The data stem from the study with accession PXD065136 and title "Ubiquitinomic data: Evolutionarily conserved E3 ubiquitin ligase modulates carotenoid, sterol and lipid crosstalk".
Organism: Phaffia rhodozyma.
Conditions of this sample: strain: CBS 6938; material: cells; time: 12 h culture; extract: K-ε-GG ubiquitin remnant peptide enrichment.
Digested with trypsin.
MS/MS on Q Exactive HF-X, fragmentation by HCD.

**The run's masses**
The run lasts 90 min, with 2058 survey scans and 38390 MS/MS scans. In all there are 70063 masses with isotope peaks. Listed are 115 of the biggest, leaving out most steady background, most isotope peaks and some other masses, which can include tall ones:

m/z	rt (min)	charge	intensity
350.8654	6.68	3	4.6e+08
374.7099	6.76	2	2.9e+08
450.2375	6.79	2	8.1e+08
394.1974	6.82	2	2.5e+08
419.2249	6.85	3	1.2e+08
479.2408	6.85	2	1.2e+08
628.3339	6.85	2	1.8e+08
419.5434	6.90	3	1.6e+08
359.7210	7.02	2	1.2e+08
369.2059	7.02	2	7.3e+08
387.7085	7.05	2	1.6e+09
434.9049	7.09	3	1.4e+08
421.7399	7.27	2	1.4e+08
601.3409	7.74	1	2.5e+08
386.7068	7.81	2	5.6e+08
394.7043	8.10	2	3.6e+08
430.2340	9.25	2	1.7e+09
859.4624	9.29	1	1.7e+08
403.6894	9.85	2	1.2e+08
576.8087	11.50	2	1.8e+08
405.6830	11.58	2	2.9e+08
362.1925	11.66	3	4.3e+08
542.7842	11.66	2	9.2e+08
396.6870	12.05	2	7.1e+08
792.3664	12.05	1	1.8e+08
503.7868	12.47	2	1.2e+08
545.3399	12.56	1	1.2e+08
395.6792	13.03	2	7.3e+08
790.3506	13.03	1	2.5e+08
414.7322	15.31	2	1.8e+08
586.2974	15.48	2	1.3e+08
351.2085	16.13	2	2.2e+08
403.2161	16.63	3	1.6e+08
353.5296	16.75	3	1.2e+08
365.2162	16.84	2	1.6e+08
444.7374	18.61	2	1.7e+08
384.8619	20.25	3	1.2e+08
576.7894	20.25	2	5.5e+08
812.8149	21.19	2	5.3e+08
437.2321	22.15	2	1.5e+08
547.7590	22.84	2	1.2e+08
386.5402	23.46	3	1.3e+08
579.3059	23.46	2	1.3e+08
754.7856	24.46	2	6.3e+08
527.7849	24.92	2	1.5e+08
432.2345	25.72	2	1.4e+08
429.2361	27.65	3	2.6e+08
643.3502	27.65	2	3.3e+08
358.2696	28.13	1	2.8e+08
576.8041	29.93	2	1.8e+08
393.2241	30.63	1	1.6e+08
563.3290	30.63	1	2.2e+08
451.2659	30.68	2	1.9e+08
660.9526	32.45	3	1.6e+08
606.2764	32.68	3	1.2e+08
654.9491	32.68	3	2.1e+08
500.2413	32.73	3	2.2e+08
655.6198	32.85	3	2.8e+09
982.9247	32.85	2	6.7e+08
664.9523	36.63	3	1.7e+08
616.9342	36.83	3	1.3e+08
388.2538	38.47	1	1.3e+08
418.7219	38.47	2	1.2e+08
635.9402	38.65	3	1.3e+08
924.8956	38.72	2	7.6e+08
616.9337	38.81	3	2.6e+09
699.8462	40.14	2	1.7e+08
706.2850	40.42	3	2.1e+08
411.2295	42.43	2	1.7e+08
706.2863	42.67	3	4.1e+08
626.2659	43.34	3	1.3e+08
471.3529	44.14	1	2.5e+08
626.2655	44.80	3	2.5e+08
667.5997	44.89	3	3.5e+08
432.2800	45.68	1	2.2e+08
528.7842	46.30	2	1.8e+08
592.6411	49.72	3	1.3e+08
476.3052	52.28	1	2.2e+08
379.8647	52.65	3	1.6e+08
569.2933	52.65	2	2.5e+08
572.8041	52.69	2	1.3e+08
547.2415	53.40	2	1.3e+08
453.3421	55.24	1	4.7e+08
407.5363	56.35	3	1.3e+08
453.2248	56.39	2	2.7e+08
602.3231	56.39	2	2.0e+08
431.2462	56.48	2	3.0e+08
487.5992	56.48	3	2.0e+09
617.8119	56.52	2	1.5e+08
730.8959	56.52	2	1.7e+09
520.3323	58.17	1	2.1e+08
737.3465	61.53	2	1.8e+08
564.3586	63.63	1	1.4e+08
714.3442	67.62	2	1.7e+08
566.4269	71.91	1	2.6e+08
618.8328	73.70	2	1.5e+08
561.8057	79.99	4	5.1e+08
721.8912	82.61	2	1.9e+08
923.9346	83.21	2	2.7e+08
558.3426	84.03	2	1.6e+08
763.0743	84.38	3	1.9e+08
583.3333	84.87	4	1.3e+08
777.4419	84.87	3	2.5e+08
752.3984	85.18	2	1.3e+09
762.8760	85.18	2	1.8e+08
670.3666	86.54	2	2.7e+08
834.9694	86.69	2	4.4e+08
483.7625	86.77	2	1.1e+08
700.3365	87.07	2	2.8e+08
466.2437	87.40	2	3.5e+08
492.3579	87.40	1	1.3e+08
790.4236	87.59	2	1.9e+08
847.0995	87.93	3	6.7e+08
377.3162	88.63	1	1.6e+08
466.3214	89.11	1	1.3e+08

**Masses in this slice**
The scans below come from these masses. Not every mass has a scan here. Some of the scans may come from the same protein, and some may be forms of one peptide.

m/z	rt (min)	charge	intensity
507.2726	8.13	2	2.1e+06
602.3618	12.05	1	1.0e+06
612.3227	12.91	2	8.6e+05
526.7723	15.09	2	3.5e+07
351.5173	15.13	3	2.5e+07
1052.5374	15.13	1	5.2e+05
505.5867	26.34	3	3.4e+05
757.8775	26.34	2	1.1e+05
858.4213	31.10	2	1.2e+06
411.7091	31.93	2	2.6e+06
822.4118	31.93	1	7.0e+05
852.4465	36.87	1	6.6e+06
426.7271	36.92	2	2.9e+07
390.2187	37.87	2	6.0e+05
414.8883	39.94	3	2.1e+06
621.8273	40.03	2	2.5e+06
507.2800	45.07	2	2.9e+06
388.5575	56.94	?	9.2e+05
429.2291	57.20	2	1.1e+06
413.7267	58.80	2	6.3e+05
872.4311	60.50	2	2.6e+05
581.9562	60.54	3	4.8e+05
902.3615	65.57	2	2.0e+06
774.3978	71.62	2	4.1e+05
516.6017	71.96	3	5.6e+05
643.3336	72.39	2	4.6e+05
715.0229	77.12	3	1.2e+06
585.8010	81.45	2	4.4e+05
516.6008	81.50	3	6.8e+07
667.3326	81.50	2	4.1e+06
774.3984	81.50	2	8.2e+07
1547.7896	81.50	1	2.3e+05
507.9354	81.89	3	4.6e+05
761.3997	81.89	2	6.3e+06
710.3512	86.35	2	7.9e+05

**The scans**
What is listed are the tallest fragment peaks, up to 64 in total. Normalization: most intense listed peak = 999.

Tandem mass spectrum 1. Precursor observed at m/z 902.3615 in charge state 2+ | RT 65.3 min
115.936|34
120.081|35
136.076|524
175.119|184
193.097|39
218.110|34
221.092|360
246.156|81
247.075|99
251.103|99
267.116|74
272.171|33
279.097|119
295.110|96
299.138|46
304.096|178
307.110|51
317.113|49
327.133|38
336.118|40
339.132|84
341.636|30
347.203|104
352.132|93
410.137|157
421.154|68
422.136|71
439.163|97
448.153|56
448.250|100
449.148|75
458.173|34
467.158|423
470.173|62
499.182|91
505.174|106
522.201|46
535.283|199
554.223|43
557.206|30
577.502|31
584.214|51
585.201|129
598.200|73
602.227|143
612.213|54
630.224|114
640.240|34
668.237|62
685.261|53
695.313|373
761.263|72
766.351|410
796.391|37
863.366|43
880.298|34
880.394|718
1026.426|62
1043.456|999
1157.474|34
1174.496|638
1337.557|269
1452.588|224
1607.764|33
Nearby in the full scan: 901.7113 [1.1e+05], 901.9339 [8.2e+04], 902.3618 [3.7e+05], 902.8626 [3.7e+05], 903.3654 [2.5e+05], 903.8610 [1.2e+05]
Matched peaks: 175.119 = y1; 246.156 = y2; 347.203 = y3; 448.250 = y4; 535.283 = y5; 695.313 = y6; 766.351 = y7; 880.394 = y8; 1043.456 = y9; 1174.496 = y10; 1337.557 = y11; 1452.588 = y12; 221.092 = b2; 352.132 = b3; 467.158 = b4; 630.224 = b5; 761.263 = b6; 863.366 = y8-NH3; 1026.426 = y9-NH3; 1157.474 = y10-NH3; 449.148 = b4-H2O; 612.213 = b5-H2O; 193.097 = a2; 439.163 = a4; 602.227 = a5; 247.075 = int. MD; 251.103 = int. DY-CO; 267.116 = int. YM-CO; 279.097 = int. DY; 295.110 = int. YM; 304.096 = int. GMD; 410.137 = int. MDY; 458.173 = int. YMY; 136.076 = imm Y
Shortlist:
  YGMDYMYNAC(+57.02)STTAR 99%
Source protein: Ketol-acid reductoisomerase, mitochondrial (A0A0F7SK34, Phaffia rhodozyma)

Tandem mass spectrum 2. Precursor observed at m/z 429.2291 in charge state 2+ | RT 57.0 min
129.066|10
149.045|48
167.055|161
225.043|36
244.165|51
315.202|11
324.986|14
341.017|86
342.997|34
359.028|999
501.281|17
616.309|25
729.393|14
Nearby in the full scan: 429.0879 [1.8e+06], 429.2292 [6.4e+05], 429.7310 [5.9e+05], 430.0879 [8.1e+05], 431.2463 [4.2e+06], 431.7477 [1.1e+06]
Matched peaks: 244.165 = y2; 315.202 = y3; 501.281 = y4; 616.309 = y5; 729.393 = y6; 129.066 = b2
Shortlist:
  GALDWAPK 90%
Source protein: Ketol-acid reductoisomerase, mitochondrial (A0A0F7SK34, Phaffia rhodozyma)

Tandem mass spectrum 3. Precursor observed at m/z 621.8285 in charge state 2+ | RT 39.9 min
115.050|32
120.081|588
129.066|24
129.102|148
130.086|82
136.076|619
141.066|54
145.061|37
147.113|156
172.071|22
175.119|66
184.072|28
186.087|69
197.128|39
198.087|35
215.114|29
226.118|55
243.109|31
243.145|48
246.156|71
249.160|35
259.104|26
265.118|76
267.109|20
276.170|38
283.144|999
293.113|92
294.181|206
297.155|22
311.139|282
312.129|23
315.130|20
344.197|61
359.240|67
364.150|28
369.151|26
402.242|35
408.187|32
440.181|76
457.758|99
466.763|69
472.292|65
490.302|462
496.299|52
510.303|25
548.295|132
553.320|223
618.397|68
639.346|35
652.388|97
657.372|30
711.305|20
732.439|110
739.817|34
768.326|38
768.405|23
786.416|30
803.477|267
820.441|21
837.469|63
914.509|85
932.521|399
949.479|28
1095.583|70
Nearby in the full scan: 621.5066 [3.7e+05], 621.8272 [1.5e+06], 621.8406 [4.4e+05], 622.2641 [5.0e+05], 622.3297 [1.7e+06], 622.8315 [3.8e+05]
Matched peaks: 147.113 = y1; 294.181 = y2; 490.302 = y4; 618.397 = y5; 732.439 = y6; 803.477 = y7; 402.242 = y7^2; 932.521 = y8; 466.763 = y8^2; 1095.583 = y9; 548.295 = y9^2; 311.139 = b2; 440.181 = b3; 949.479 = b8; 129.102 = y1-H2O; 130.086 = y1-NH3; 276.170 = y2-H2O; 472.292 = y4-H2O; 914.509 = y8-H2O; 457.758 = y8-H2O^2; 283.144 = a2; 186.087 = int. AN; 197.128 = int. PV; 243.145 = int. NK; 265.118 = int. YE-CO; 293.113 = int. YE; 315.130 = int. EAN; 344.197 = int. PVF; 364.150 = int. YEA; 120.081 = imm F; 136.076 = imm Y
Shortlist:
  FYEANKPVFK 99%
Source protein: Ketol-acid reductoisomerase, mitochondrial (A0A0F7SK34, Phaffia rhodozyma)

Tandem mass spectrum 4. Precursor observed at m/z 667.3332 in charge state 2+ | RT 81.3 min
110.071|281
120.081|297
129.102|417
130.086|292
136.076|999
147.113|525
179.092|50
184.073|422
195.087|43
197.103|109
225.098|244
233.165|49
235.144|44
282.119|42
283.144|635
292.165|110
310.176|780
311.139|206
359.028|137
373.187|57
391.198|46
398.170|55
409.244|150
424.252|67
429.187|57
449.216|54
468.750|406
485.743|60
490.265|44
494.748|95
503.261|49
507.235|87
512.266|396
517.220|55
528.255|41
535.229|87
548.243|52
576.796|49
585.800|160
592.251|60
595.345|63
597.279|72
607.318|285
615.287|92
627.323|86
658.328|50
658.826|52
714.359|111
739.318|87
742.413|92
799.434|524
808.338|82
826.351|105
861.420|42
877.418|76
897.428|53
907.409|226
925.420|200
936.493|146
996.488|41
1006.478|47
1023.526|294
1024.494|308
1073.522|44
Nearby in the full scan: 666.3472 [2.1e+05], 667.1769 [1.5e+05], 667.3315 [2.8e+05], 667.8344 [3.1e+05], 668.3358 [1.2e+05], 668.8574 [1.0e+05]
Matched peaks: 147.113 = y1; 310.176 = y2; 409.244 = y3; 595.345 = y5; 742.413 = y6; 799.434 = y7; 936.493 = y8; 468.750 = y8^2; 1023.526 = y9; 512.266 = y9^2; 585.800 = y10^2; 311.139 = b2; 398.170 = b3; 535.229 = b4; 592.251 = b5; 739.318 = b6; 826.351 = b7; 925.420 = b8; 1024.494 = b9; 129.102 = y1-H2O; 130.086 = y1-NH3; 292.165 = y2-H2O; 503.261 = y9-H2O^2; 576.796 = y10-H2O^2; 517.220 = b4-H2O; 808.338 = b7-H2O; 907.409 = b8-H2O; 1006.478 = b9-H2O; 283.144 = a2; 507.235 = a4; 897.428 = a8; 996.488 = a9; 658.328 = prec-H2O^2; 195.087 = int. HG; 197.103 = int. SH-CO; 225.098 = int. SH; 282.119 = int. SHG; 391.198 = int. GFSV; 429.187 = int. FSHG; 110.071 = imm H; 120.081 = imm F; 136.076 = imm Y; 658.826 = prec-H2O^2 13C
Shortlist:
  YFSHGFSVVYK 99%
Source protein: Ketol-acid reductoisomerase, mitochondrial (A0A0F7SK34, Phaffia rhodozyma)

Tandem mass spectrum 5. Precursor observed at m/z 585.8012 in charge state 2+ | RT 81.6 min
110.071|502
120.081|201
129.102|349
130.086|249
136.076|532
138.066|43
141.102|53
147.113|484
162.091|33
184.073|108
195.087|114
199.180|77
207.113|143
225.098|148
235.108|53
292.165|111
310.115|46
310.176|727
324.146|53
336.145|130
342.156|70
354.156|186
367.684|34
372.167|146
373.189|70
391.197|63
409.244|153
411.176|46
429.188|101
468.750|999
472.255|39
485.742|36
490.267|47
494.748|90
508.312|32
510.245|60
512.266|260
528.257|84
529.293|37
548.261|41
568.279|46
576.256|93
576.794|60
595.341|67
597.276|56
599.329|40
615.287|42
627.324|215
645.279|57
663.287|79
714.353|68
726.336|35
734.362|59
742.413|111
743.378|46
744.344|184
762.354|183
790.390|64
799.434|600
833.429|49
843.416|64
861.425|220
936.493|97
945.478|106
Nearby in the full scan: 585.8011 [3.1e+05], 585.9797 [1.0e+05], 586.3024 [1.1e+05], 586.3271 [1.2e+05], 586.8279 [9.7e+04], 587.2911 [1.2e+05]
Against scan 4, the neutral mass is about 163.06 Da lighter. Recurring here: that scan's y2, y3, y5, y6, y7, y8, y8^2 and y9^2. Shifted by that mass: that scan's b3 to 235.108 (b2 here), b4 to 372.167 (b3 here), b5 to 429.188 (b4 here), b6 to 576.256 (b5 here), b7 to 663.287 (b6 here).
Matched peaks: 147.113 = y1; 310.176 = y2; 409.244 = y3; 508.312 = y4; 595.341 = y5; 742.413 = y6; 799.434 = y7; 936.493 = y8; 468.750 = y8^2; 512.266 = y9^2; 235.108 = b2; 372.167 = b3; 429.188 = b4; 576.256 = b5; 663.287 = b6; 762.354 = b7; 861.425 = b8; 129.102 = y1-H2O; 130.086 = y1-NH3; 292.165 = y2-H2O; 354.156 = b3-H2O; 411.176 = b4-H2O; 645.279 = b6-H2O; 744.344 = b7-H2O; 843.416 = b8-H2O; 207.113 = a2; 548.261 = a5; 734.362 = a7; 833.429 = a8; 576.794 = prec-H2O^2; 195.087 = int. HG; 225.098 = int. SH; 342.156 = int. HGF; 391.197 = int. GFSV; 110.071 = imm H; 120.081 = imm F; 136.076 = imm Y
Shortlist:
  FSHGFSVVYK 99%
Source protein: Ketol-acid reductoisomerase, mitochondrial (A0A0F7SK34, Phaffia rhodozyma)

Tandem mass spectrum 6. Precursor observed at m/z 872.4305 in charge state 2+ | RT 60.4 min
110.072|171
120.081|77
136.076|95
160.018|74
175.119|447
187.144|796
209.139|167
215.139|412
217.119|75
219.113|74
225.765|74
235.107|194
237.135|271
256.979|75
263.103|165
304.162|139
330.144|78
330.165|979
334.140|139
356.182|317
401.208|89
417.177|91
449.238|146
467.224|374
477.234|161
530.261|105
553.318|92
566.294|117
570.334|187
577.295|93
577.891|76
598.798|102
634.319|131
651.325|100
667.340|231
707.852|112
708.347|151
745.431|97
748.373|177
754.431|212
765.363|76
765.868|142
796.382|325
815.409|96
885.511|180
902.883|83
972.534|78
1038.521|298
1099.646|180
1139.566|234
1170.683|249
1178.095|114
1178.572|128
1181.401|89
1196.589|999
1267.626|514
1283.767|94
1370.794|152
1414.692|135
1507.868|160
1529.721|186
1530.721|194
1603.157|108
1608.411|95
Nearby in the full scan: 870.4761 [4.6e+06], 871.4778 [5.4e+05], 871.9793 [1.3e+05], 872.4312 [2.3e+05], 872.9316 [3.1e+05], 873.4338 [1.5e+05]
Matched peaks: 175.119 = y1; 304.162 = y2; 467.224 = y3; 566.294 = y4; 667.340 = y5; 796.382 = y6; 1038.521 = y7; 1139.566 = y8; 1196.589 = y9; 598.798 = y9^2; 1267.626 = y10; 634.319 = y10^2; 1414.692 = y11; 707.852 = y11^2; 1529.721 = y12; 765.363 = y12^2; 215.139 = b2; 330.165 = b3; 477.234 = b4; 1178.572 = b10; 530.261 = b5-H2O; 187.144 = a2; 449.238 = a4; 219.113 = int. FA; 235.107 = int. DF-CO; 263.103 = int. DF; 334.140 = int. DFA; 120.081 = imm F; 136.076 = imm Y; 708.347 = y11^2 13C; 1530.721 = y12 13C
Shortlist:
  TLDFAGTK(+114.04)ETVYER 99%
Source protein: Ketol-acid reductoisomerase, mitochondrial (A0A0F7SK34, Phaffia rhodozyma)

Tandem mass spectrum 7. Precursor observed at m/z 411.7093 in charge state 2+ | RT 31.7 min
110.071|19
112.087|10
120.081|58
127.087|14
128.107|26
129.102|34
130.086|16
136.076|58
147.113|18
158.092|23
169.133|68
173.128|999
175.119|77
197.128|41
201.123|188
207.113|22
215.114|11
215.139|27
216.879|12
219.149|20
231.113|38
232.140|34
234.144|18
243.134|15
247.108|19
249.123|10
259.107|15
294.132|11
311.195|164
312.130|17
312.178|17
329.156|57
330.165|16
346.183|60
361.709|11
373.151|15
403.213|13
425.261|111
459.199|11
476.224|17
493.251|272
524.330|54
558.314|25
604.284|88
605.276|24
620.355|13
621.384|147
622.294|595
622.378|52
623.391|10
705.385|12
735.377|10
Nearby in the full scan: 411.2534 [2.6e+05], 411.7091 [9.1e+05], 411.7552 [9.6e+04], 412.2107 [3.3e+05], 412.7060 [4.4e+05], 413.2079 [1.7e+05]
Matched peaks: 175.119 = y1; 232.140 = y2; 346.183 = y3; 493.251 = y4; 622.294 = y5; 735.377 = y6; 201.123 = b2; 330.165 = b3; 158.092 = y1-NH3; 215.114 = y2-NH3; 329.156 = y3-NH3; 476.224 = y4-NH3; 604.284 = y5-H2O; 173.128 = a2; 215.139 = int. LE-CO; 243.134 = int. LE; 112.087 = imm R-NH3; 120.081 = imm F
Shortlist:
  SLEFNGR 99%
Source protein: Ketol-acid reductoisomerase, mitochondrial (A0A0F7SK34, Phaffia rhodozyma)

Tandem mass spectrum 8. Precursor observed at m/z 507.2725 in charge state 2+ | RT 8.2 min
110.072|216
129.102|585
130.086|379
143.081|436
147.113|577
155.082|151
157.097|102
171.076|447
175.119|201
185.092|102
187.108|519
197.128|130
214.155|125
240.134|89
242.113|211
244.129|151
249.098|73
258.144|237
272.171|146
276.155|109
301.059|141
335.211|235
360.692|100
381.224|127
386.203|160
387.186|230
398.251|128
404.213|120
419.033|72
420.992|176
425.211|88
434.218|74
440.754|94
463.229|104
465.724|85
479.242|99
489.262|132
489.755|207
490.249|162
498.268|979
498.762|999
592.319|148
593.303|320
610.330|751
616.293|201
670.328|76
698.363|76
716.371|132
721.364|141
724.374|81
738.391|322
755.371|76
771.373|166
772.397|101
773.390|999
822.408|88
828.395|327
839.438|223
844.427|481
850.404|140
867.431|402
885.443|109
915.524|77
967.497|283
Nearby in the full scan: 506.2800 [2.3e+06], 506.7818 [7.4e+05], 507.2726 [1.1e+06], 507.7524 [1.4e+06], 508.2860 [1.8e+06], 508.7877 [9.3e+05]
Matched peaks: 147.113 = y1; 276.155 = y2; 404.213 = y3; 616.293 = y5; 772.397 = y6; 398.251 = b3; 610.330 = b5; 738.391 = b6; 867.431 = b7; 434.218 = b7^2; 129.102 = y1-H2O; 130.086 = y1-NH3; 258.144 = y2-H2O; 386.203 = y3-H2O; 387.186 = y3-NH3; 755.371 = y6-NH3; 381.224 = b3-NH3; 592.319 = b5-H2O; 593.303 = b5-NH3; 721.364 = b6-NH3; 360.692 = b6-H2O^2; 850.404 = b7-NH3; 425.211 = b7-H2O^2; 214.155 = a2; 839.438 = a7; 498.268 = prec-H2O^2; 498.762 = prec-NH3^2
Shortlist:
  QLRPDQEK 99%
Source protein: Ketol-acid reductoisomerase, mitochondrial (A0A0F7SK34, Phaffia rhodozyma)

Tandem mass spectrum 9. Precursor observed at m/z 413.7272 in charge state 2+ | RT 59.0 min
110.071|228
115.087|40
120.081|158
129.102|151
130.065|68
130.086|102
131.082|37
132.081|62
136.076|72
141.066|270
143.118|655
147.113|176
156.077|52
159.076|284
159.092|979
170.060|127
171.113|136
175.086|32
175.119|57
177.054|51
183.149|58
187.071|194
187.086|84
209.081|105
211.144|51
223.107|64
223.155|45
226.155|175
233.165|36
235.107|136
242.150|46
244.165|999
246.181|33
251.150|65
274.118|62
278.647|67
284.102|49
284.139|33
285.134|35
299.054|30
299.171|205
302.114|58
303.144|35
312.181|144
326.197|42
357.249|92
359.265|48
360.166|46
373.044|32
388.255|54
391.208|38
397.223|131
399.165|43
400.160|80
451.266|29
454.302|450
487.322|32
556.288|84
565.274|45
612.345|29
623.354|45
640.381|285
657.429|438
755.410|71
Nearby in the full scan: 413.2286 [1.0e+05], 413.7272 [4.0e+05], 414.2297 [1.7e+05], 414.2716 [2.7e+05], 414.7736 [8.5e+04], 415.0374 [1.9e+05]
Matched peaks: 147.113 = y1; 244.165 = y2; 357.249 = y3; 454.302 = y4; 640.381 = y5; 755.410 = y6; 187.071 = b2; 129.102 = y1-H2O; 130.086 = y1-NH3; 226.155 = y2-H2O; 623.354 = y5-NH3; 312.181 = y5-NH3^2; 565.274 = b5-H2O; 159.076 = a2; 183.149 = int. PL-CO; 211.144 = int. PL; 274.118 = int. DW-CO; 284.139 = int. WP; 302.114 = int. DW; 397.223 = int. WPL; 399.165 = int. DWP; 159.092 = imm W
Shortlist:
  ADWPLPK 99%
Source protein: Ketol-acid reductoisomerase, mitochondrial (A0A0F7SK34, Phaffia rhodozyma)

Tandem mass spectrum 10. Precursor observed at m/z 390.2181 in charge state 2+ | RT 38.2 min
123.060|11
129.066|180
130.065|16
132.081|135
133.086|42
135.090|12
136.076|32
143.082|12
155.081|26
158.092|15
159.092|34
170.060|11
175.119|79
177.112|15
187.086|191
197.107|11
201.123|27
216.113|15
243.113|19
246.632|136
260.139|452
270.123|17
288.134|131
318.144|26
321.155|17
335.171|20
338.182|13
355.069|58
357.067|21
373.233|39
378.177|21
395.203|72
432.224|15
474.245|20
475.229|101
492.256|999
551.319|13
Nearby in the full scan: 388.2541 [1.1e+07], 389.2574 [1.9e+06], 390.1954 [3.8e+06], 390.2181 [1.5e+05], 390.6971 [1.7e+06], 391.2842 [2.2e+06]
Matched peaks: 551.319 = y5; 201.123 = a2; 136.076 = imm Y
Shortlist:
  DLYAAVK 60%
  anything else 40%
Source protein: Ketol-acid reductoisomerase, mitochondrial (A0A0F7SK34, Phaffia rhodozyma), if the peptide is right

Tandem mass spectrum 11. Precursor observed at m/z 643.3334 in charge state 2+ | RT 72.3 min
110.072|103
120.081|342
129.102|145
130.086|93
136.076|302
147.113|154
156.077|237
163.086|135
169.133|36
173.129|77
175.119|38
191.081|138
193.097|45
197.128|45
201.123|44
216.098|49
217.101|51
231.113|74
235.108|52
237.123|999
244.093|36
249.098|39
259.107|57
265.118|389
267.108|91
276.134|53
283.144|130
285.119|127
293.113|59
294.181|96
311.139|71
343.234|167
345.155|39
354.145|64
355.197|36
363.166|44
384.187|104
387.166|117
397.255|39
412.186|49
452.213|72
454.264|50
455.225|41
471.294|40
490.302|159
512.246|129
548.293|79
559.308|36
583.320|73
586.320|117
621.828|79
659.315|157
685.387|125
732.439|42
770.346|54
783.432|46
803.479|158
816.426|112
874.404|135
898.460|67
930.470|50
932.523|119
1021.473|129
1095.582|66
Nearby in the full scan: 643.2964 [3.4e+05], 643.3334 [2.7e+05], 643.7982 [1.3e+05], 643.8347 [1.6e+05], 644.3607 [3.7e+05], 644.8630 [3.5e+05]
Relative to scan 3, this peptide measures about 43.01 Da heavier. Recurring here: that scan's y1, y2, y4, y6, y7, y8, y9 and y9^2. Moved by the same mass: that scan's b2 to 354.145.
Matched peaks: 147.113 = y1; 294.181 = y2; 490.302 = y4; 732.439 = y6; 803.479 = y7; 932.523 = y8; 1095.582 = y9; 548.293 = y9^2; 191.081 = b1; 354.145 = b2; 129.102 = y1-H2O; 130.086 = y1-NH3; 163.086 = a1; 120.081 = imm F; 136.076 = imm Y
Shortlist:
  (+43.01)-FYEANKPVFK 90%
Source protein: Ketol-acid reductoisomerase, mitochondrial (A0A0F7SK34, Phaffia rhodozyma)

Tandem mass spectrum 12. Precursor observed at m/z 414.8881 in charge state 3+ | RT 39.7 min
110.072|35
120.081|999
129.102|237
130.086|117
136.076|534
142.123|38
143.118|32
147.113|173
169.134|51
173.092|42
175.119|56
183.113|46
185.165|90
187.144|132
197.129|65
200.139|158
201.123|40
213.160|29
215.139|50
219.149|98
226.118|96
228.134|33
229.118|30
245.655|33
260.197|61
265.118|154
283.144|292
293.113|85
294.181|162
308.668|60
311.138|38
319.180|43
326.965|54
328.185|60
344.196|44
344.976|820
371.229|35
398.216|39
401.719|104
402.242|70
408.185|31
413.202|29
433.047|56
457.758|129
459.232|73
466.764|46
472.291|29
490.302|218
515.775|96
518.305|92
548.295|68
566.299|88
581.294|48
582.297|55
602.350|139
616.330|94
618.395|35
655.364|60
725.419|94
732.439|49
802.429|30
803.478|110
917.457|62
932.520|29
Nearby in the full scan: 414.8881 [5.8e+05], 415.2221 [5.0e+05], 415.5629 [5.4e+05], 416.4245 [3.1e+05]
Same neutral mass as scan 3, at another charge and at about the same time. Shared peaks include that scan's y4, y5, y6, y7, y7^2, y8, y8^2 and y9^2.
Matched peaks: 147.113 = y1; 294.181 = y2; 197.129 = y3^2; 490.302 = y4; 245.655 = y4^2; 618.395 = y5; 732.439 = y6; 803.478 = y7; 402.242 = y7^2; 932.520 = y8; 466.764 = y8^2; 548.295 = y9^2; 311.138 = b2; 129.102 = y1-H2O; 130.086 = y1-NH3; 472.291 = y4-H2O; 457.758 = y8-H2O^2; 283.144 = a2; 265.118 = int. YE-CO; 293.113 = int. YE; 344.196 = int. PVF; 120.081 = imm F; 136.076 = imm Y
Shortlist:
  FYEANKPVFK 99%
Source protein: Ketol-acid reductoisomerase, mitochondrial (A0A0F7SK34, Phaffia rhodozyma)
Likely interfering peptide: LTLDFHTNKR (3+), giving 175.119 = y1; 215.139 = b2; 518.305 = y4; 655.364 = y5; 802.429 = y6; 917.457 = y7

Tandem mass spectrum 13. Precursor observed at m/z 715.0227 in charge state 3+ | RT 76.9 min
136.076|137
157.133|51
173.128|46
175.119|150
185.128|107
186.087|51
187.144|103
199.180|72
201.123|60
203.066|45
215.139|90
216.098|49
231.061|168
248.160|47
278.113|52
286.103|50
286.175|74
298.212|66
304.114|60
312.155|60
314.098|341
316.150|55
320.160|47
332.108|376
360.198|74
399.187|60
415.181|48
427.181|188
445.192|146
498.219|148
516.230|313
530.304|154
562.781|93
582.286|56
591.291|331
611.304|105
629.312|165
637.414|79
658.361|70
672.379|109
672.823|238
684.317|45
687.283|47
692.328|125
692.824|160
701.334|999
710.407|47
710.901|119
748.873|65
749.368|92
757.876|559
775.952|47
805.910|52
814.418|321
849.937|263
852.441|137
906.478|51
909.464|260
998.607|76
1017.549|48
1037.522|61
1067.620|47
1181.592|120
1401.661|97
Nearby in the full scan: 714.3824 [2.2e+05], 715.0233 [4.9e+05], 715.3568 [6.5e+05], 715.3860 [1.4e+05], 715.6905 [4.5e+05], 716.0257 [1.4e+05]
Matched peaks: 175.119 = y1; 360.198 = y3; 530.304 = y5; 658.361 = y6; 852.441 = y8; 909.464 = y9; 1037.522 = y10; 562.781 = y11^2; 591.291 = y12^2; 672.823 = y13^2; 1401.661 = y14; 701.334 = y14^2; 757.876 = y15^2; 814.418 = y16^2; 849.937 = y17^2; 906.478 = y18^2; 231.061 = b2; 332.108 = b3; 445.192 = b4; 516.230 = b5; 629.312 = b6; 582.286 = y12-H2O^2; 692.328 = y14-H2O^2; 692.824 = y14-NH3^2; 748.873 = y15-H2O^2; 749.368 = y15-NH3^2; 805.910 = y16-NH3^2; 314.098 = b3-H2O; 427.181 = b4-H2O; 498.219 = b5-H2O; 611.304 = b6-H2O; 203.066 = a2; 304.114 = a3; 157.133 = int. LA-CO; 185.128 = int. LA; 186.087 = int. QG; 187.144 = int. TL-CO; 215.139 = int. TL; 216.098 = int. SQ; 278.113 = int. GYG; 286.175 = int. TLA; 298.212 = int. LAL; 136.076 = imm Y
Shortlist:
  DDTLALIGYGSQGHGQGLNAR 99%
Source protein: Ketol-acid reductoisomerase, mitochondrial (A0A0F7SK34, Phaffia rhodozyma)

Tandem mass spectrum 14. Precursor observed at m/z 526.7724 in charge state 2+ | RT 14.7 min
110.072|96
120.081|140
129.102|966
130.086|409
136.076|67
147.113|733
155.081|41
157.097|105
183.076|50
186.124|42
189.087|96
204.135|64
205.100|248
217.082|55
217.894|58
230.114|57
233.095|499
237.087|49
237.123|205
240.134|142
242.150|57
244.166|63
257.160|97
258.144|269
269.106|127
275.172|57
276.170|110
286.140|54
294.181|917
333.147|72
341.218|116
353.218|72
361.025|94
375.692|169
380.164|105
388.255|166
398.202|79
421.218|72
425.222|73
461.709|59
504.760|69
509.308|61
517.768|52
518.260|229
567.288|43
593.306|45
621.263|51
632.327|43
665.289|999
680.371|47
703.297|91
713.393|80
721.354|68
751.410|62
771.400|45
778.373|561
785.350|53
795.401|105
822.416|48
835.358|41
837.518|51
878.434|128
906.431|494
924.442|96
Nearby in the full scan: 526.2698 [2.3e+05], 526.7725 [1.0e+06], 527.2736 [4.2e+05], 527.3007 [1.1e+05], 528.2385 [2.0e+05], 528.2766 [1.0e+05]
Matched peaks: 147.113 = y1; 275.172 = y2; 388.255 = y3; 632.327 = y5; 421.218 = b3; 665.289 = b5; 333.147 = b5^2; 778.373 = b6; 906.431 = b7; 129.102 = y1-H2O; 130.086 = y1-NH3; 257.160 = y2-H2O; 258.144 = y2-NH3; 771.400 = y6-NH3; 237.123 = a2; 878.434 = a7; 517.768 = prec-H2O^2; 518.260 = prec-NH3^2; 242.150 = int. LQ; 136.076 = imm Y
Shortlist:
  TYREDLQK 95%
Source protein: Ketol-acid reductoisomerase, mitochondrial (A0A0F7SK34, Phaffia rhodozyma)

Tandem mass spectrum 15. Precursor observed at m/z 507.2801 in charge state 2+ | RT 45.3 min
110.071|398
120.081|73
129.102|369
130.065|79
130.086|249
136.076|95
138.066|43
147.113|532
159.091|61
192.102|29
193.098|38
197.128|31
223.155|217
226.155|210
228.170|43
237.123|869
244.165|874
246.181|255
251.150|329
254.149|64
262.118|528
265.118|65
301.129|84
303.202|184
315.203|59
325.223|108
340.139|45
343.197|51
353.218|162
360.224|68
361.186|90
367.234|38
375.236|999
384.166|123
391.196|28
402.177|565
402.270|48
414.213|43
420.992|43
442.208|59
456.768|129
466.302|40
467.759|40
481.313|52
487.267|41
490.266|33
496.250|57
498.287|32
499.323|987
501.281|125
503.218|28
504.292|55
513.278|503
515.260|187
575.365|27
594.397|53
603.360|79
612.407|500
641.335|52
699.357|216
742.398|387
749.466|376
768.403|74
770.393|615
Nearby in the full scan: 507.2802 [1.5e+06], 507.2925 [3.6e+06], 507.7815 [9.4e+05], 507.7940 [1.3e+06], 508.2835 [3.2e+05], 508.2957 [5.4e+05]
Relative to scan 2, this peptide measures about 156.10 Da heavier. Recurring here: that scan's y2, y3 and y4.
Matched peaks: 147.113 = y1; 244.165 = y2; 315.203 = y3; 501.281 = y4; 513.278 = b5; 699.357 = b6; 770.393 = b7; 129.102 = y1-H2O; 130.086 = y1-NH3; 226.155 = y2-H2O; 496.250 = b5-NH3; 742.398 = a7; 159.091 = imm W
Shortlist:
  RGALDWAPK 99%
Source protein: Ketol-acid reductoisomerase, mitochondrial (A0A0F7SK34, Phaffia rhodozyma)
Likely interfering peptide: TYHLPVGVK (2+), giving 246.181 = y2; 265.118 = b2; 303.202 = y3; 402.177 = b3; 402.270 = y4; 499.323 = y5; 515.260 = b4; 612.407 = y6; 749.466 = y7; 768.403 = b7

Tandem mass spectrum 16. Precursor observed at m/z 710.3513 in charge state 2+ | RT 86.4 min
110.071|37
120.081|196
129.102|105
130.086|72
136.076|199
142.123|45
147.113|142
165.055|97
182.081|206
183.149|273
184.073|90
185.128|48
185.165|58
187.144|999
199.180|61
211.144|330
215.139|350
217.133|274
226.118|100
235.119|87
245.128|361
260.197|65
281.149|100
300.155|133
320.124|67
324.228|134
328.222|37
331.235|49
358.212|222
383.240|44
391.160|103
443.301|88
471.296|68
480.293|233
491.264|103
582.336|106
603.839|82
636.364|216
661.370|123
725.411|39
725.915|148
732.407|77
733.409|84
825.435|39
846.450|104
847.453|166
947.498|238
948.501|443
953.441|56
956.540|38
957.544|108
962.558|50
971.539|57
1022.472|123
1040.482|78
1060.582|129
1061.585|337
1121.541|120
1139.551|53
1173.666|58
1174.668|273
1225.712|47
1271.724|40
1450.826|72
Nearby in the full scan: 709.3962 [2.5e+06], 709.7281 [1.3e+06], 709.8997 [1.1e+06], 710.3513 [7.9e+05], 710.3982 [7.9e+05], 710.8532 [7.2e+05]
Matched peaks: 182.081 = y1; 281.149 = y2; 215.139 = b2; 1040.482 = b9; 1139.551 = b10; 1022.472 = b9-H2O; 1121.541 = b10-H2O; 187.144 = a2; 110.071 = imm H; 120.081 = imm F; 136.076 = imm Y
Shortlist:
  TLYFSHGFSVVY 85%
  anything else 15%
Source protein: Ketol-acid reductoisomerase, mitochondrial (A0A0F7SK34, Phaffia rhodozyma)

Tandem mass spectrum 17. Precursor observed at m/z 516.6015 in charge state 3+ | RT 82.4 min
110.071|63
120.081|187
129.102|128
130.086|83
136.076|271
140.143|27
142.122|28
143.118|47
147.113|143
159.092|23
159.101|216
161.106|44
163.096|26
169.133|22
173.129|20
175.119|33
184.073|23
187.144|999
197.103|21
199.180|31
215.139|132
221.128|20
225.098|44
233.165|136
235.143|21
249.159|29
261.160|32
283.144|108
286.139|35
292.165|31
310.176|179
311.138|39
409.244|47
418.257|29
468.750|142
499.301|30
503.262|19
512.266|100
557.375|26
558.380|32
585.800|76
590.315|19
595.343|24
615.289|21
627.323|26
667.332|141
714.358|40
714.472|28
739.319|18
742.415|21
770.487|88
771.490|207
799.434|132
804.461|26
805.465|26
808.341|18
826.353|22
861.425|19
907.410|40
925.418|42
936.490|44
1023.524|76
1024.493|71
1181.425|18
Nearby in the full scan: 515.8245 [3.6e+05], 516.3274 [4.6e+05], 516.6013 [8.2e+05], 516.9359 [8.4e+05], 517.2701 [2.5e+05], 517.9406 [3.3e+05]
Against scan 16, this peptide measures about 128.09 Da heavier. Shared peaks include that scan's b2. Shifted by that mass: that scan's y1 to 310.176 (y2 here), y2 to 409.244 (y3 here).
Matched peaks: 147.113 = y1; 310.176 = y2; 409.244 = y3; 595.343 = y5; 742.415 = y6; 799.434 = y7; 936.490 = y8; 468.750 = y8^2; 1023.524 = y9; 512.266 = y9^2; 585.800 = y10^2; 667.332 = y11^2; 215.139 = b2; 129.102 = y1-H2O; 130.086 = y1-NH3; 292.165 = y2-H2O; 503.262 = y9-H2O^2; 187.144 = a2; 197.103 = int. SH-CO; 225.098 = int. SH; 283.144 = int. YF-CO; 311.138 = int. YF; 110.071 = imm H; 120.081 = imm F; 136.076 = imm Y
Shortlist:
  TLYFSHGFSVVYK 99%
Source protein: Ketol-acid reductoisomerase, mitochondrial (A0A0F7SK34, Phaffia rhodozyma)

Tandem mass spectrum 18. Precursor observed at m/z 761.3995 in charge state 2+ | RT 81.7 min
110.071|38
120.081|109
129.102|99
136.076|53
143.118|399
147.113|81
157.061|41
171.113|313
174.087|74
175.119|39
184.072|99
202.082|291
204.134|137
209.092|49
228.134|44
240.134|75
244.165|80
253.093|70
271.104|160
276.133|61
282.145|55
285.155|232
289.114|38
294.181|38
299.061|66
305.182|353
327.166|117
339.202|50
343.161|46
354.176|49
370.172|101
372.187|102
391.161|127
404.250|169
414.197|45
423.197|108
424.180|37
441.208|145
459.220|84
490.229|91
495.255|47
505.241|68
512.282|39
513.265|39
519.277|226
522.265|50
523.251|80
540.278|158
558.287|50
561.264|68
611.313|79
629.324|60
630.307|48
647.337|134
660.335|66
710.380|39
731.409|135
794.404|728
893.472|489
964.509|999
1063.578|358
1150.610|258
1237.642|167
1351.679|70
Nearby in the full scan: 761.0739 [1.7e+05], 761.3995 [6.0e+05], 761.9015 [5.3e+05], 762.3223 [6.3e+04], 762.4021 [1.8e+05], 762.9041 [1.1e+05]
Matched peaks: 147.113 = y1; 204.134 = y2; 305.182 = y3; 404.250 = y4; 519.277 = y5; 647.337 = y6; 794.404 = y7; 893.472 = y8; 964.509 = y9; 1063.578 = y10; 1150.610 = y11; 1237.642 = y12; 1351.679 = y13; 171.113 = b2; 285.155 = b3; 372.187 = b4; 459.220 = b5; 558.287 = b6; 629.324 = b7; 129.102 = y1-H2O; 630.307 = y6-NH3; 354.176 = b4-H2O; 441.208 = b5-H2O; 540.278 = b6-H2O; 611.313 = b7-H2O; 710.380 = b8-H2O; 143.118 = a2; 174.087 = int. NS-CO; 184.072 = int. NS-H2O; 202.082 = int. NS; 228.134 = int. IN; 271.104 = int. NSS-H2O; 276.133 = int. FQ; 289.114 = int. NSS; 343.161 = int. QDV; 391.161 = int. FQD; 490.229 = int. VFQD; 120.081 = imm F
Shortlist:
  GINSSVAVFQDVTGK 99%
Source protein: Ketol-acid reductoisomerase, mitochondrial (A0A0F7SK34, Phaffia rhodozyma)

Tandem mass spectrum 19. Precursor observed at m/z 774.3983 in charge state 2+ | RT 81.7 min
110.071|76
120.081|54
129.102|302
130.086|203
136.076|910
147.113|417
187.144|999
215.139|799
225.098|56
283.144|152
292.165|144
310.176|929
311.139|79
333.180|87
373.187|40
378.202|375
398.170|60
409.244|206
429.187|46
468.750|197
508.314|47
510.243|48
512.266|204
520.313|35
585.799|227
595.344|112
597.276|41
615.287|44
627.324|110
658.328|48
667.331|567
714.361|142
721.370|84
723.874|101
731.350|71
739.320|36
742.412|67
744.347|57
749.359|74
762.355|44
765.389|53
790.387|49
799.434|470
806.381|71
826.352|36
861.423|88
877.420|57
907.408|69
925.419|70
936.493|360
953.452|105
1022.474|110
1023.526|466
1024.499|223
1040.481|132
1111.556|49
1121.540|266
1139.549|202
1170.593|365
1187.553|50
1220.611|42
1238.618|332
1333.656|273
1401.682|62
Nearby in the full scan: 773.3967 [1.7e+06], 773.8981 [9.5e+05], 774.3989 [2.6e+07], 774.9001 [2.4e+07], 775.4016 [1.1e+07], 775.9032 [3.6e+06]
The same neutral mass as scan 17, at another charge. The peaks in common include that scan's y6, y7, y8, y8^2, y9, y9^2, y10^2 and y11^2.
Matched peaks: 147.113 = y1; 310.176 = y2; 409.244 = y3; 508.314 = y4; 595.344 = y5; 742.412 = y6; 799.434 = y7; 936.493 = y8; 468.750 = y8^2; 1023.526 = y9; 512.266 = y9^2; 1170.593 = y10; 585.799 = y10^2; 1333.656 = y11; 667.331 = y11^2; 723.874 = y12^2; 215.139 = b2; 378.202 = b3; 749.359 = b6; 806.381 = b7; 953.452 = b8; 1040.481 = b9; 1139.549 = b10; 1238.618 = b11; 1401.682 = b12; 129.102 = y1-H2O; 130.086 = y1-NH3; 292.165 = y2-H2O; 658.328 = y11-H2O^2; 731.350 = b6-H2O; 1022.474 = b9-H2O; 1121.540 = b10-H2O; 1220.611 = b11-H2O; 187.144 = a2; 721.370 = a6; 1111.556 = a10; 765.389 = prec-H2O^2; 225.098 = int. SH; 283.144 = int. YF-CO; 311.139 = int. YF; 398.170 = int. YFS; 429.187 = int. FSHG; 110.071 = imm H; 120.081 = imm F; 136.076 = imm Y
Shortlist:
  TLYFSHGFSVVYK 99%
Source protein: Ketol-acid reductoisomerase, mitochondrial (A0A0F7SK34, Phaffia rhodozyma)

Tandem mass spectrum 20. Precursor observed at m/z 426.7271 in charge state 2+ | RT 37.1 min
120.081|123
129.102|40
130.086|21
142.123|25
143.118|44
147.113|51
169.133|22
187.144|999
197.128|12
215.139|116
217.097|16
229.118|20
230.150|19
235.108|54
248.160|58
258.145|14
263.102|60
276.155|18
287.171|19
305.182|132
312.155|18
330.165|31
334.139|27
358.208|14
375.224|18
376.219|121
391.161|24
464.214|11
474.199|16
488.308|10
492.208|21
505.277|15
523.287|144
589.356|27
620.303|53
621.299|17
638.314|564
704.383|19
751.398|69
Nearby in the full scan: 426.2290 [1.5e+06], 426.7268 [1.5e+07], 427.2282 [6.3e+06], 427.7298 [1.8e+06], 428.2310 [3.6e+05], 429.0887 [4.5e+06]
Compared with scan 6, the neutral mass is about 891.41 Da lighter. The peaks in common include that scan's b2 and b3. Moved by the same mass: scan 6's y7 to 147.113 (y1 here), y8 to 248.160 (y2 here), y9 to 305.182 (y3 here), y10 to 376.219 (y4 here), y11 to 523.287 (y5 here).
Matched peaks: 147.113 = y1; 248.160 = y2; 305.182 = y3; 376.219 = y4; 523.287 = y5; 638.314 = y6; 751.398 = y7; 215.139 = b2; 330.165 = b3; 129.102 = y1-H2O; 130.086 = y1-NH3; 230.150 = y2-H2O; 287.171 = y3-H2O; 358.208 = y4-H2O; 505.277 = y5-H2O; 620.303 = y6-H2O; 197.128 = b2-H2O; 312.155 = b3-H2O; 187.144 = a2; 229.118 = int. LD; 235.108 = int. DF-CO; 263.102 = int. DF; 334.139 = int. DFA; 391.161 = int. DFAG; 120.081 = imm F
Shortlist:
  TLDFAGTK 99%
Source protein: Ketol-acid reductoisomerase, mitochondrial (A0A0F7SK34, Phaffia rhodozyma)

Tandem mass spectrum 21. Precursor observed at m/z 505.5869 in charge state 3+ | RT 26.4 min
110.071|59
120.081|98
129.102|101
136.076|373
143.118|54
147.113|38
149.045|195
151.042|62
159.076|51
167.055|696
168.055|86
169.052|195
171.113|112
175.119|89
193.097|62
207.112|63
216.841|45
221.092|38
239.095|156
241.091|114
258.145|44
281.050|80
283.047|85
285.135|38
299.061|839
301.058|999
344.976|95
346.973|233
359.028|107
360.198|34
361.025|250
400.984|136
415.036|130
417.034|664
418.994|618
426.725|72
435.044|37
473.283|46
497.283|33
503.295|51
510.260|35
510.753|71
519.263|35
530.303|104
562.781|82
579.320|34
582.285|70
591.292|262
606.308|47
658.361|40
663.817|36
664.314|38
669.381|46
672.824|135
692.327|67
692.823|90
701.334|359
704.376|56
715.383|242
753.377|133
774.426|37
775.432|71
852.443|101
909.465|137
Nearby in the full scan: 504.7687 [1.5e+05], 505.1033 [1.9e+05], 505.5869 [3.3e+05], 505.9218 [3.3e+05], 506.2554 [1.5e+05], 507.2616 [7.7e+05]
Against scan 13, the neutral mass is about 628.31 Da lighter. Recurring here: scan 13's y5, y6, y8, y9, y11^2, y12^2, y13^2 and y14^2.
Matched peaks: 175.119 = y1; 360.198 = y3; 473.283 = y4; 530.303 = y5; 658.361 = y6; 715.383 = y7; 852.443 = y8; 426.725 = y8^2; 909.465 = y9; 519.263 = y10^2; 562.781 = y11^2; 591.292 = y12^2; 672.824 = y13^2; 701.334 = y14^2; 171.113 = b2; 510.753 = y10-NH3^2; 582.285 = y12-H2O^2; 663.817 = y13-H2O^2; 664.314 = y13-NH3^2; 692.327 = y14-H2O^2; 692.823 = y14-NH3^2; 143.118 = a2; 110.071 = imm H; 136.076 = imm Y
Shortlist:
  IGYGSQGHGQGLNAR 99%
Source protein: Ketol-acid reductoisomerase, mitochondrial (A0A0F7SK34, Phaffia rhodozyma)

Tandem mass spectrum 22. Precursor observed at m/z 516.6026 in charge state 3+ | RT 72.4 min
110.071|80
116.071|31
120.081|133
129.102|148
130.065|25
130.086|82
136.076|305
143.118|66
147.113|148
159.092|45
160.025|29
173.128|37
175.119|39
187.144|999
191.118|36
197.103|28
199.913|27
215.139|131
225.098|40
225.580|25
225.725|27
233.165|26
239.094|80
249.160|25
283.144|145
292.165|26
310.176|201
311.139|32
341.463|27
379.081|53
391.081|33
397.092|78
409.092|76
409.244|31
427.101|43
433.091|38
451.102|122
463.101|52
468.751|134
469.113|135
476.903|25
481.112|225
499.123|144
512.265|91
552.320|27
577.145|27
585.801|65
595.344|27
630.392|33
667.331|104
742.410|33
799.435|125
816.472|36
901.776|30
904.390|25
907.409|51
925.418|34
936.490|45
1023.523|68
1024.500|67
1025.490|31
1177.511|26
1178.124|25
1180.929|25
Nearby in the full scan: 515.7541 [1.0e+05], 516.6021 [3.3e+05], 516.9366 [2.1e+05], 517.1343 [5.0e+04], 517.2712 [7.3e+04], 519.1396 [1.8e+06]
The same precursor as scan 17, but 10 min earlier. Recurring here: scan 17's y6, y7, y8, y8^2, y9, y9^2, y10^2 and y11^2.
Matched peaks: 147.113 = y1; 310.176 = y2; 409.244 = y3; 595.344 = y5; 742.410 = y6; 799.435 = y7; 936.490 = y8; 468.751 = y8^2; 1023.523 = y9; 512.265 = y9^2; 585.801 = y10^2; 667.331 = y11^2; 215.139 = b2; 129.102 = y1-H2O; 130.086 = y1-NH3; 292.165 = y2-H2O; 187.144 = a2; 197.103 = int. SH-CO; 225.098 = int. SH; 283.144 = int. YF-CO; 311.139 = int. YF; 110.071 = imm H; 120.081 = imm F; 136.076 = imm Y
Shortlist:
  TLYFSHGFSVVYK 99%
Source protein: Ketol-acid reductoisomerase, mitochondrial (A0A0F7SK34, Phaffia rhodozyma)

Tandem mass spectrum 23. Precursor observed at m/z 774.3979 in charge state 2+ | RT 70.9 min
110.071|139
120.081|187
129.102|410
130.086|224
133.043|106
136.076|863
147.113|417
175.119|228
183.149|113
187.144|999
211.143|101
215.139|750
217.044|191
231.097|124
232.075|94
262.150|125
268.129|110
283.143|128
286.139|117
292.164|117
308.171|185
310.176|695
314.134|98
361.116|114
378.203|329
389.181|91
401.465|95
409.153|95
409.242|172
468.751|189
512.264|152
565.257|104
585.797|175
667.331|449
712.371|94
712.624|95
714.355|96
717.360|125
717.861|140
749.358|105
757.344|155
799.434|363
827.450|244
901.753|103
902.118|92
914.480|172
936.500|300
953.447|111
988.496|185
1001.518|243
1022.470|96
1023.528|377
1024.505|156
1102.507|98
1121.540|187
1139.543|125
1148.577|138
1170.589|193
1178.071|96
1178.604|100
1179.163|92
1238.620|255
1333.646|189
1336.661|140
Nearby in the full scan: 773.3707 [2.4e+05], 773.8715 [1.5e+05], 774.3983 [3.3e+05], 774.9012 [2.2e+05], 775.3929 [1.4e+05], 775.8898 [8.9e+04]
Same precursor as scan 19, but 11 min earlier. Shared peaks include scan 19's y8, y8^2, y9, y9^2, y10, y10^2, y11 and y11^2.
Matched peaks: 147.113 = y1; 310.176 = y2; 409.242 = y3; 799.434 = y7; 936.500 = y8; 468.751 = y8^2; 1023.528 = y9; 512.264 = y9^2; 1170.589 = y10; 585.797 = y10^2; 1333.646 = y11; 667.331 = y11^2; 215.139 = b2; 378.203 = b3; 749.358 = b6; 953.447 = b8; 1139.543 = b10; 1238.620 = b11; 129.102 = y1-H2O; 130.086 = y1-NH3; 292.164 = y2-H2O; 1022.470 = b9-H2O; 1121.540 = b10-H2O; 187.144 = a2; 110.071 = imm H; 120.081 = imm F; 136.076 = imm Y
Shortlist:
  TLYFSHGFSVVYK 99%
Source protein: Ketol-acid reductoisomerase, mitochondrial (A0A0F7SK34, Phaffia rhodozyma)

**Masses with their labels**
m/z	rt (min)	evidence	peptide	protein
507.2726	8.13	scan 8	QLRPDQEK	Ketol-acid reductoisomerase, mitochondrial (A0A0F7SK34)
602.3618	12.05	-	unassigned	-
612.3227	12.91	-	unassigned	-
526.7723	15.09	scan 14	TYREDLQK	Ketol-acid reductoisomerase, mitochondrial (A0A0F7SK34)
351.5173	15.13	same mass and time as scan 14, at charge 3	TYREDLQK	Ketol-acid reductoisomerase, mitochondrial (A0A0F7SK34)
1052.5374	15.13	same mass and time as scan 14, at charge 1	TYREDLQK	Ketol-acid reductoisomerase, mitochondrial (A0A0F7SK34)
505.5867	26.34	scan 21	IGYGSQGHGQGLNAR	Ketol-acid reductoisomerase, mitochondrial (A0A0F7SK34)
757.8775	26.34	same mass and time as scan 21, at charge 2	IGYGSQGHGQGLNAR	Ketol-acid reductoisomerase, mitochondrial (A0A0F7SK34)
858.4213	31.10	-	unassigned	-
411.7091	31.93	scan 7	SLEFNGR	Ketol-acid reductoisomerase, mitochondrial (A0A0F7SK34)
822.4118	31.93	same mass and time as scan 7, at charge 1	SLEFNGR	Ketol-acid reductoisomerase, mitochondrial (A0A0F7SK34)
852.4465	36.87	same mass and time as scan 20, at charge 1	TLDFAGTK	Ketol-acid reductoisomerase, mitochondrial (A0A0F7SK34)
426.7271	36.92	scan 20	TLDFAGTK	Ketol-acid reductoisomerase, mitochondrial (A0A0F7SK34)
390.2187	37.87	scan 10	DLYAAVK (uncertain)	Ketol-acid reductoisomerase, mitochondrial (A0A0F7SK34), if the peptide is right
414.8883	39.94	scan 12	FYEANKPVFK	Ketol-acid reductoisomerase, mitochondrial (A0A0F7SK34)
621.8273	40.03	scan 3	FYEANKPVFK	Ketol-acid reductoisomerase, mitochondrial (A0A0F7SK34)
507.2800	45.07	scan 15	RGALDWAPK	Ketol-acid reductoisomerase, mitochondrial (A0A0F7SK34)
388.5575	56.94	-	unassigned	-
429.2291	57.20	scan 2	GALDWAPK	Ketol-acid reductoisomerase, mitochondrial (A0A0F7SK34)
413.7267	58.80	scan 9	ADWPLPK	Ketol-acid reductoisomerase, mitochondrial (A0A0F7SK34)
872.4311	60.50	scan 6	TLDFAGTK(+114.04)ETVYER	Ketol-acid reductoisomerase, mitochondrial (A0A0F7SK34)
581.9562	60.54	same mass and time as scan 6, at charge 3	TLDFAGTK(+114.04)ETVYER	Ketol-acid reductoisomerase, mitochondrial (A0A0F7SK34)
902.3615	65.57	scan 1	YGMDYMYNAC(+57.02)STTAR	Ketol-acid reductoisomerase, mitochondrial (A0A0F7SK34)
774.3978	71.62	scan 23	TLYFSHGFSVVYK	Ketol-acid reductoisomerase, mitochondrial (A0A0F7SK34)
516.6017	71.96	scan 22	TLYFSHGFSVVYK	Ketol-acid reductoisomerase, mitochondrial (A0A0F7SK34)
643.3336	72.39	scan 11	(+43.01)-FYEANKPVFK	Ketol-acid reductoisomerase, mitochondrial (A0A0F7SK34)
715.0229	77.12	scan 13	DDTLALIGYGSQGHGQGLNAR	Ketol-acid reductoisomerase, mitochondrial (A0A0F7SK34)
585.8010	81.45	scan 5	FSHGFSVVYK	Ketol-acid reductoisomerase, mitochondrial (A0A0F7SK34)
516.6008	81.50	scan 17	TLYFSHGFSVVYK	Ketol-acid reductoisomerase, mitochondrial (A0A0F7SK34)
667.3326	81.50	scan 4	YFSHGFSVVYK	Ketol-acid reductoisomerase, mitochondrial (A0A0F7SK34)
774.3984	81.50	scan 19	TLYFSHGFSVVYK	Ketol-acid reductoisomerase, mitochondrial (A0A0F7SK34)
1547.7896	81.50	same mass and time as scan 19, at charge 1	TLYFSHGFSVVYK	Ketol-acid reductoisomerase, mitochondrial (A0A0F7SK34)
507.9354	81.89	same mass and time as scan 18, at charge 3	GINSSVAVFQDVTGK	Ketol-acid reductoisomerase, mitochondrial (A0A0F7SK34)
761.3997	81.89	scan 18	GINSSVAVFQDVTGK	Ketol-acid reductoisomerase, mitochondrial (A0A0F7SK34)
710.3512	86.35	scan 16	TLYFSHGFSVVY	Ketol-acid reductoisomerase, mitochondrial (A0A0F7SK34)

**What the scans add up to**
- Scans 1, 2, 3, 4, 5, 6, 7, 8, 9, 11, 12, 13, 14, 15, 16, 17, 18, 19, 20, 21, 22 and 23: 17 peptides of Ketol-acid reductoisomerase, mitochondrial (A0A0F7SK34, Phaffia rhodozyma). These scans cover residues 52-72, 79-99, 168-180, 214-228, 309-342, 357-363, 365-372 and 391-398 of its 398 residues. Scan 10 may belong here too.